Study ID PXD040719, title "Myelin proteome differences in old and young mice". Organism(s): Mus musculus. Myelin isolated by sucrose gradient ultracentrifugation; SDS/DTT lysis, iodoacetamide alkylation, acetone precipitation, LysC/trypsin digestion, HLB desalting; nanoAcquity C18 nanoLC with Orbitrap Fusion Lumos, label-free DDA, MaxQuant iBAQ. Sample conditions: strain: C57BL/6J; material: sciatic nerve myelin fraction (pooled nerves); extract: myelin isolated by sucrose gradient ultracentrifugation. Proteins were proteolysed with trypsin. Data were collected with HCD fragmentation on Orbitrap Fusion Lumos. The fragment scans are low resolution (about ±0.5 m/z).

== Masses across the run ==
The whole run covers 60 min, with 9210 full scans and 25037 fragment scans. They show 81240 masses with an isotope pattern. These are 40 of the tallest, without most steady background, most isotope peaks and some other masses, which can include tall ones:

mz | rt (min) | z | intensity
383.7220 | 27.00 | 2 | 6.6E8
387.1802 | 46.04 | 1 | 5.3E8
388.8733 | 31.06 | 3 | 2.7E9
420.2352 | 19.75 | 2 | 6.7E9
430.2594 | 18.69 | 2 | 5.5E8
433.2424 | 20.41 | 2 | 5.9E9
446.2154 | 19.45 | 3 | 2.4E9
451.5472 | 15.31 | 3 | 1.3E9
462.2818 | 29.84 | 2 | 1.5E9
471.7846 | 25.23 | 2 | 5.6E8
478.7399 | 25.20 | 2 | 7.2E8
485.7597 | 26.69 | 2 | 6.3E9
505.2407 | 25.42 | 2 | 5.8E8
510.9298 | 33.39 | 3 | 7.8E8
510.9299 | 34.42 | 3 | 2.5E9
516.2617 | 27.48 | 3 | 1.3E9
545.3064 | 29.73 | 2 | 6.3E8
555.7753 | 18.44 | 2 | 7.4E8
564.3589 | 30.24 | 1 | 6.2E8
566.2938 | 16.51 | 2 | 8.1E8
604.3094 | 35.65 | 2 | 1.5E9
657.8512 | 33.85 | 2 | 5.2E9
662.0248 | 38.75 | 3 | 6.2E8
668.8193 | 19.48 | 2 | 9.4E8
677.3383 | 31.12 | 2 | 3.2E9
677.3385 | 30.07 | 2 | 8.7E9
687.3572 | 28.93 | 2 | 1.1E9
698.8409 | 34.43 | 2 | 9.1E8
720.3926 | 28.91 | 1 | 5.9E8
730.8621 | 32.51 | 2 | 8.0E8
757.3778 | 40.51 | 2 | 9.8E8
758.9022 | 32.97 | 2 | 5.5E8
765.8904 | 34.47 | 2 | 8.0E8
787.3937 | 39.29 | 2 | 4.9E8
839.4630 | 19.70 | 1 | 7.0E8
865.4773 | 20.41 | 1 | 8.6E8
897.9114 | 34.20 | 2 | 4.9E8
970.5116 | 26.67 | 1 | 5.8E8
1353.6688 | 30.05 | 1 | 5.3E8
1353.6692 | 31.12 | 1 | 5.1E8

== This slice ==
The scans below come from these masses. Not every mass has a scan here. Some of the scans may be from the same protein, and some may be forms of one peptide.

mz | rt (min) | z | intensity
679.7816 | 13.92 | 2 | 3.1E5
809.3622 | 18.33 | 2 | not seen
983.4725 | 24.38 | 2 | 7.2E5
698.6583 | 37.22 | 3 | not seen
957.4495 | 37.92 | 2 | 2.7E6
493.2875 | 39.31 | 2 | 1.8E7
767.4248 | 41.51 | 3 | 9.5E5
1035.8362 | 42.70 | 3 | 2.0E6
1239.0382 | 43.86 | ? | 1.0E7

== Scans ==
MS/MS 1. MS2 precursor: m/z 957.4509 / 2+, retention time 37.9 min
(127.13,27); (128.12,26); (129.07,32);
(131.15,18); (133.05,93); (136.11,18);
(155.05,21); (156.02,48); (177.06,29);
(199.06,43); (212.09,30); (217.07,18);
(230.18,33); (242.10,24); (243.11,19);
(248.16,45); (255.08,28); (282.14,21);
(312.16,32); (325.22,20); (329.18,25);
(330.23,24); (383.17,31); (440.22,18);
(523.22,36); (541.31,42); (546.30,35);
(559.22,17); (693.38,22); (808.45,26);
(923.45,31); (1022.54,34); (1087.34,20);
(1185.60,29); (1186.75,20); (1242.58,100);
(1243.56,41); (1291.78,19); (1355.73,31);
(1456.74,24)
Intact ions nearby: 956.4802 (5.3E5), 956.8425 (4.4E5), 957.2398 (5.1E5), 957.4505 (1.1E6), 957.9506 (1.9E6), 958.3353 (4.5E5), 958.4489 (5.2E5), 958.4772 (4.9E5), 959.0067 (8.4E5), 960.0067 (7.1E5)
Marked peaks: y10 = 1242.58 | y1 = 156.02 | b2-H2O = 199.06 | b5-H2O = 541.31 | y10 M+1 = 1243.56 | y4 = 546.30 | y8 = 1022.54 | b3-H2O = 312.16 | y3 = 383.17 | y7 = 923.45 | y11 = 1355.73 | y9 = 1185.60 | y2 = 255.08 | y6 = 808.45 | y12 = 1456.74 | b3 = 330.23 | y5 = 693.38 | y9 M+1 = 1186.75 | immonium Y = 136.11 | b2 = 217.07 | b4-H2O = 440.22 | b5 = 559.22
Suggested sequence: ESIQTLGYVDDFYQVH
Confidence: 99%
From: Sushi domain-containing protein 2 (Susd2, Q9DBX3)

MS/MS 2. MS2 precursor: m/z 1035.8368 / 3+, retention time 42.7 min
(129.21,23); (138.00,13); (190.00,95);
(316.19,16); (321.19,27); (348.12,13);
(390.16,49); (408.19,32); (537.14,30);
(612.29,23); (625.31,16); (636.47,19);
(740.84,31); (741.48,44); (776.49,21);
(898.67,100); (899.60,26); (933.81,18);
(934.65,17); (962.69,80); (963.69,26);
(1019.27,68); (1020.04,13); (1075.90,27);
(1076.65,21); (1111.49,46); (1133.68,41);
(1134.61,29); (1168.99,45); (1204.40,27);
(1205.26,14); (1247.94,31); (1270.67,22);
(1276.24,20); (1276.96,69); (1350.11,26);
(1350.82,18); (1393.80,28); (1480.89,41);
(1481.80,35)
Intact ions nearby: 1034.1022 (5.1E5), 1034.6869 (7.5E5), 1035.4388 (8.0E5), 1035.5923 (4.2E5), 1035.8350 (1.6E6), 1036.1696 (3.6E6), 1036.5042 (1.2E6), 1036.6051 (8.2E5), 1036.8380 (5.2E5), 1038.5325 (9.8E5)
Marked peaks: y17++ = 898.67 | b1 = 190.00 | y19++ or y8 = 962.69 | y20++ = 1019.27 | b3-H2O = 390.16 | y22++ = 1111.49 | y23++ = 1168.99 | y11 = 1133.68 | y14 = 1480.89 | y14 M+1 = 1481.80 | b3 = 408.19 | y25++ = 1247.94 | y14++ or y22+++ = 740.84 | y11 M+1 = 1134.61 | b2 = 321.19 | y24++ = 1204.40 | y21++ = 1075.90 | y27++ = 1350.11 | b5 = 612.29 | y12 = 1270.67 | y15++ = 776.49 | y10 = 1076.65 | y26++ = 1276.24 | y5 = 625.31
Suggested sequence: (+42.01)-M(+15.99)MSFGSADALLGAPFAPLHGGGSLHYSLSR
Confidence: 80%
Close rivals: (+42.01)-MM(+15.99)SFGSADALLGAPFAPLHGGGSLHYSLSR (20%)
The fragments leave the site open.
From: Neurofilament heavy polypeptide (Nefh, P19246)

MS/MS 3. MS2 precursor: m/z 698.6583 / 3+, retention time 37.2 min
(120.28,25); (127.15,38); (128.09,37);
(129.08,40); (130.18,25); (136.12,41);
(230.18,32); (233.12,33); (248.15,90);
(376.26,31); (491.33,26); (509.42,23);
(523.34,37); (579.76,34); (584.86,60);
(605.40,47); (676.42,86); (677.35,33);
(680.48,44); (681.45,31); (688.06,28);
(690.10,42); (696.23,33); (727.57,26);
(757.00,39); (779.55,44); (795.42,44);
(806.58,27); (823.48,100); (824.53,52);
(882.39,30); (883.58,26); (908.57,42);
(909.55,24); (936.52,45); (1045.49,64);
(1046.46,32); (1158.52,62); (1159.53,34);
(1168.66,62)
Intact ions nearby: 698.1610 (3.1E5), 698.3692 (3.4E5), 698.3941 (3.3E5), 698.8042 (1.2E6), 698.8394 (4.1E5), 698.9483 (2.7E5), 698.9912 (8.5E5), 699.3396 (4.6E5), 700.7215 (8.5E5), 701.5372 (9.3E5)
Marked peaks: y7 = 823.48 | y6 = 676.42 | b9 = 1045.49 | b10 = 1158.52 | y7 M+1 = 824.53 | y5 = 605.40 | y8 = 936.52 | b6 = 680.48 | b7 = 779.55 | immonium Y = 136.12 | b9++ = 523.34 | b10++ = 579.76 | b10 M+1 = 1159.53 | y6 M+1 = 677.35 | b9 M+1 = 1046.46 | b8 = 882.39 | y7-NH3 = 806.58 | y4 = 491.33 | immonium F = 120.28
Suggested sequence: DPNDHTVCYLLFANQSEK
Confidence: 99%
From: NADH-cytochrome b5 reductase 3 (Cyb5r3, Q9DCN2)

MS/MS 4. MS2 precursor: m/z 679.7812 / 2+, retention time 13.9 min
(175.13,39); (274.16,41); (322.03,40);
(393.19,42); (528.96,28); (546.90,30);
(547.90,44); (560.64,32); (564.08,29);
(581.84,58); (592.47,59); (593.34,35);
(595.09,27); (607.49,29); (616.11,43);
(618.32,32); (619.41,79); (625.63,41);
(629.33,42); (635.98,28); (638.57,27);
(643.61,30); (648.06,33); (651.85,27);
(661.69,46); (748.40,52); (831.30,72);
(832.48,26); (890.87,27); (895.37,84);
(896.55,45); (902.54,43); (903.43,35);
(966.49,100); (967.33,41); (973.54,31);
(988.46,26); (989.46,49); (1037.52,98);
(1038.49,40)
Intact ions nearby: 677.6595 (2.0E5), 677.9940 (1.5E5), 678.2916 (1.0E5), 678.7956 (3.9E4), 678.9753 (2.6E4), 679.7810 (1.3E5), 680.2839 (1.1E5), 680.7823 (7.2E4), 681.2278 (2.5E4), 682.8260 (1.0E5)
Marked peaks: y8 = 966.49 | y9 = 1037.52 | y7 = 895.37 | y5 = 619.41 | y6 = 748.40 | y7 M+1 = 896.55 | b4 = 393.19 | y2 = 274.16 | y8 M+1 = 967.33 | y9 M+1 = 1038.49 | b3 = 322.03 | y1 or b2 = 175.13
Suggested sequence: SSM(+15.99)AAM(+15.99)ESEEVR
Confidence: 99%
From: Calcium homeostasis modulator protein 5 (Calhm5, Q8R100)

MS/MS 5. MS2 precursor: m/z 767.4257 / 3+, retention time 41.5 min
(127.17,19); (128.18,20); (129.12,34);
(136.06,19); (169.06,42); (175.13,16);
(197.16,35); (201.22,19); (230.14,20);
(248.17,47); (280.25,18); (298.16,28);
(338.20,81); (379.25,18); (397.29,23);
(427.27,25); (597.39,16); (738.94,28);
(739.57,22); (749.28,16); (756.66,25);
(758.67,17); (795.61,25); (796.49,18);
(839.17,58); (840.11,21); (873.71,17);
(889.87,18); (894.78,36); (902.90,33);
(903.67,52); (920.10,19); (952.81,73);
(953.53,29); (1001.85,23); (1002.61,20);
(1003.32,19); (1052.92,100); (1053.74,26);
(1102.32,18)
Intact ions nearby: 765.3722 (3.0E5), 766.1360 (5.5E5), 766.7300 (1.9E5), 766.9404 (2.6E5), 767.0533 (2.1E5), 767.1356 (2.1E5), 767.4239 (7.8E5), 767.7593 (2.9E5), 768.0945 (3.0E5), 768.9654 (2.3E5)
Marked peaks: y19++ = 1052.92 | y2 = 338.20 | y17++ = 952.81 | y15++ = 839.17 | a2 = 169.06 | b2 = 197.16 | y16++ = 902.90 | y13++ = 738.94 | b3 = 298.16 | y14++ = 795.61 | b4 = 397.29 | immonium Y = 136.06 | b4-H2O = 379.25 | b3-H2O = 280.25 | y20++ = 1102.32 | y1 = 175.13
Suggested sequence: PVTVVQSIGTEVIGTLRPDYR
Confidence: 99%
From: Hepatic and glial cell adhesion molecule (Hepacam, Q640R3)

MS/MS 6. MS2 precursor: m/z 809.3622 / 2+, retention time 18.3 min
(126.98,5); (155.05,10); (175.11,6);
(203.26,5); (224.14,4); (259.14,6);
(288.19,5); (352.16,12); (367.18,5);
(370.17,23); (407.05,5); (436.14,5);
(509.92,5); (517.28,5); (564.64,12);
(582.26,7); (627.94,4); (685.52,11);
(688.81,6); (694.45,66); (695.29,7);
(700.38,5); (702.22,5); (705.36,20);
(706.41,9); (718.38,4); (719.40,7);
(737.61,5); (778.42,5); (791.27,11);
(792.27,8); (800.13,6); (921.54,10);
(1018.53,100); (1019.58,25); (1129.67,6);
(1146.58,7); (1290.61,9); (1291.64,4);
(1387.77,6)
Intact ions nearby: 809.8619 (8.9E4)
Marked peaks: y10 = 1018.53 | y14++ = 694.45 | y10 M+1 = 1019.58 | y7 = 705.36 | y14-H2O++ = 685.52 | y9 = 921.54 | y13 = 1290.61 | y7 M+1 = 706.41 | b6-H2O = 582.26 | y11 = 1146.58 | y14 = 1387.77 | y1 = 175.11 | y11-NH3 = 1129.67 | a2 = 203.26 | b4-H2O = 367.18 | y10++ = 509.92 | y13 M+1 = 1291.64
Suggested sequence: ETPGSQPSEPCSGVSR
Confidence: 90%
From: Microtubule-associated protein 4 (Map4, P27546)

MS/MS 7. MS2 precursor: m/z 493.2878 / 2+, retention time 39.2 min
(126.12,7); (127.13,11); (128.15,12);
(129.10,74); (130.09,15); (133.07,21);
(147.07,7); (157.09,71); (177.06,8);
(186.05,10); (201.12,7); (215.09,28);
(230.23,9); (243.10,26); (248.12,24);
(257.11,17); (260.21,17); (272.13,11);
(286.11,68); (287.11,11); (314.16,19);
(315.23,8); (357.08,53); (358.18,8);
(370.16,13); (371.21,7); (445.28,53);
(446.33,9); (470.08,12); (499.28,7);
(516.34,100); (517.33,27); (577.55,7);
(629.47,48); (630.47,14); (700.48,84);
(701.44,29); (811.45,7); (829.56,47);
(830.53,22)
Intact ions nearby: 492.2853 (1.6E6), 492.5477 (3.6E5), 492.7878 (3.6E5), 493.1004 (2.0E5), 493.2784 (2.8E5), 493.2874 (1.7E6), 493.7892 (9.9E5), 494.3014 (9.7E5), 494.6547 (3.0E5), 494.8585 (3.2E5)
Marked peaks: b4 = 516.34 | y6 = 700.48 | y1-H2O = 129.10 | b2 = 286.11 | y3 = 357.08 | b5 = 629.47 | y6 M+1 = 701.44 | b4 M+1 = 517.33 | b5 M+1 = 630.47 | b3-NH3 = 370.16 | y3 M+1 = 358.18 | a7 = 811.45 | b4-NH3 = 499.28 | y1 = 147.07
Suggested sequence: ERTELLPK
Confidence: 40%
Close rivals: ERTELPLK (35%); RETELLPK (5%)
The peaks leave doubt about the order of one residue pair.
From: 3'-5' RNA helicase YTHDC2 (Ythdc2, B2RR83), if the peptide is right

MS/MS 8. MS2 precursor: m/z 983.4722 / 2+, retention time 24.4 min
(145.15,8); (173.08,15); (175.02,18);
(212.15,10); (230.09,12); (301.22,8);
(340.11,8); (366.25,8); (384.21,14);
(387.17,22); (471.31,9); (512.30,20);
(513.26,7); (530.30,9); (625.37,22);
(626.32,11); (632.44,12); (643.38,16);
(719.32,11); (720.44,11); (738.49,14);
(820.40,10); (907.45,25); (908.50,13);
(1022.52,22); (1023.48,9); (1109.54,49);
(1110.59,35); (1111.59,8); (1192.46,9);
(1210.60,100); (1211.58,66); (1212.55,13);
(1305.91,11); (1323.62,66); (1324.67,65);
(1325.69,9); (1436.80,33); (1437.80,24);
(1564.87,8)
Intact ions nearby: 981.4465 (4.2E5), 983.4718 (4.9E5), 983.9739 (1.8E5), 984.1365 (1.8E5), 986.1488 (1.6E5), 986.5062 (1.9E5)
Marked peaks: y12 = 1210.60 | y12 M+1 = 1211.58 | y13 = 1323.62 | y13 M+1 = 1324.67 | y11 = 1109.54 | y11 M+1 = 1110.59 | y14 = 1436.80 | y9 = 907.45 | y14 M+1 = 1437.80 | y10 = 1022.52 | y3 = 387.17 | b7-H2O = 625.37 | b6-H2O = 512.30 | y1 = 175.02 | b7 = 643.38 | b2 = 173.08 | b5-H2O = 384.21 | b8-H2O = 738.49 | y9 M+1 = 908.50 | y6 = 632.44 | y7 = 719.32 | y8 = 820.40 | y10 M+1 = 1023.48 | b6 = 530.30 | y4-NH3 = 471.31 | y12-H2O = 1192.46 | b4 = 301.22 | y15 = 1564.87 | a2 = 145.15
Suggested sequence: TAAGTQLLTSDSTSGSTPDR
Confidence: 98%
From: Sushi domain-containing protein 2 (Susd2, Q9DBX3)

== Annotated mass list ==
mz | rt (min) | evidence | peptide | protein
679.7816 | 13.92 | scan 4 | SSM(+15.99)AAM(+15.99)ESEEVR | Calhm5
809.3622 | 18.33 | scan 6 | ETPGSQPSEPCSGVSR | Map4
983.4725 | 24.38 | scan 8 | TAAGTQLLTSDSTSGSTPDR | Susd2
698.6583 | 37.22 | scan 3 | DPNDHTVCYLLFANQSEK | Cyb5r3
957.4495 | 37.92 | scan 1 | ESIQTLGYVDDFYQVH | Susd2
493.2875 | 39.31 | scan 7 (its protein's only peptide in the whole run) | ERTELLPK (only a guess) | Ythdc2, if the peptide is right (rests on one peptide)
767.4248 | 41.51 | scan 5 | PVTVVQSIGTEVIGTLRPDYR | Hepacam
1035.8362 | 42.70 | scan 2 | (+42.01)-M(+15.99)MSFGSADALLGAPFAPLHGGGSLHYSLSR (site uncertain) | Nefh
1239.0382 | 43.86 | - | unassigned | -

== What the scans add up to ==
- Scans 1 and 8: 2 peptides of Sushi domain-containing protein 2 (Susd2, Q9DBX3). These scans cover residues 96-111 and 366-385 of its 820 residues.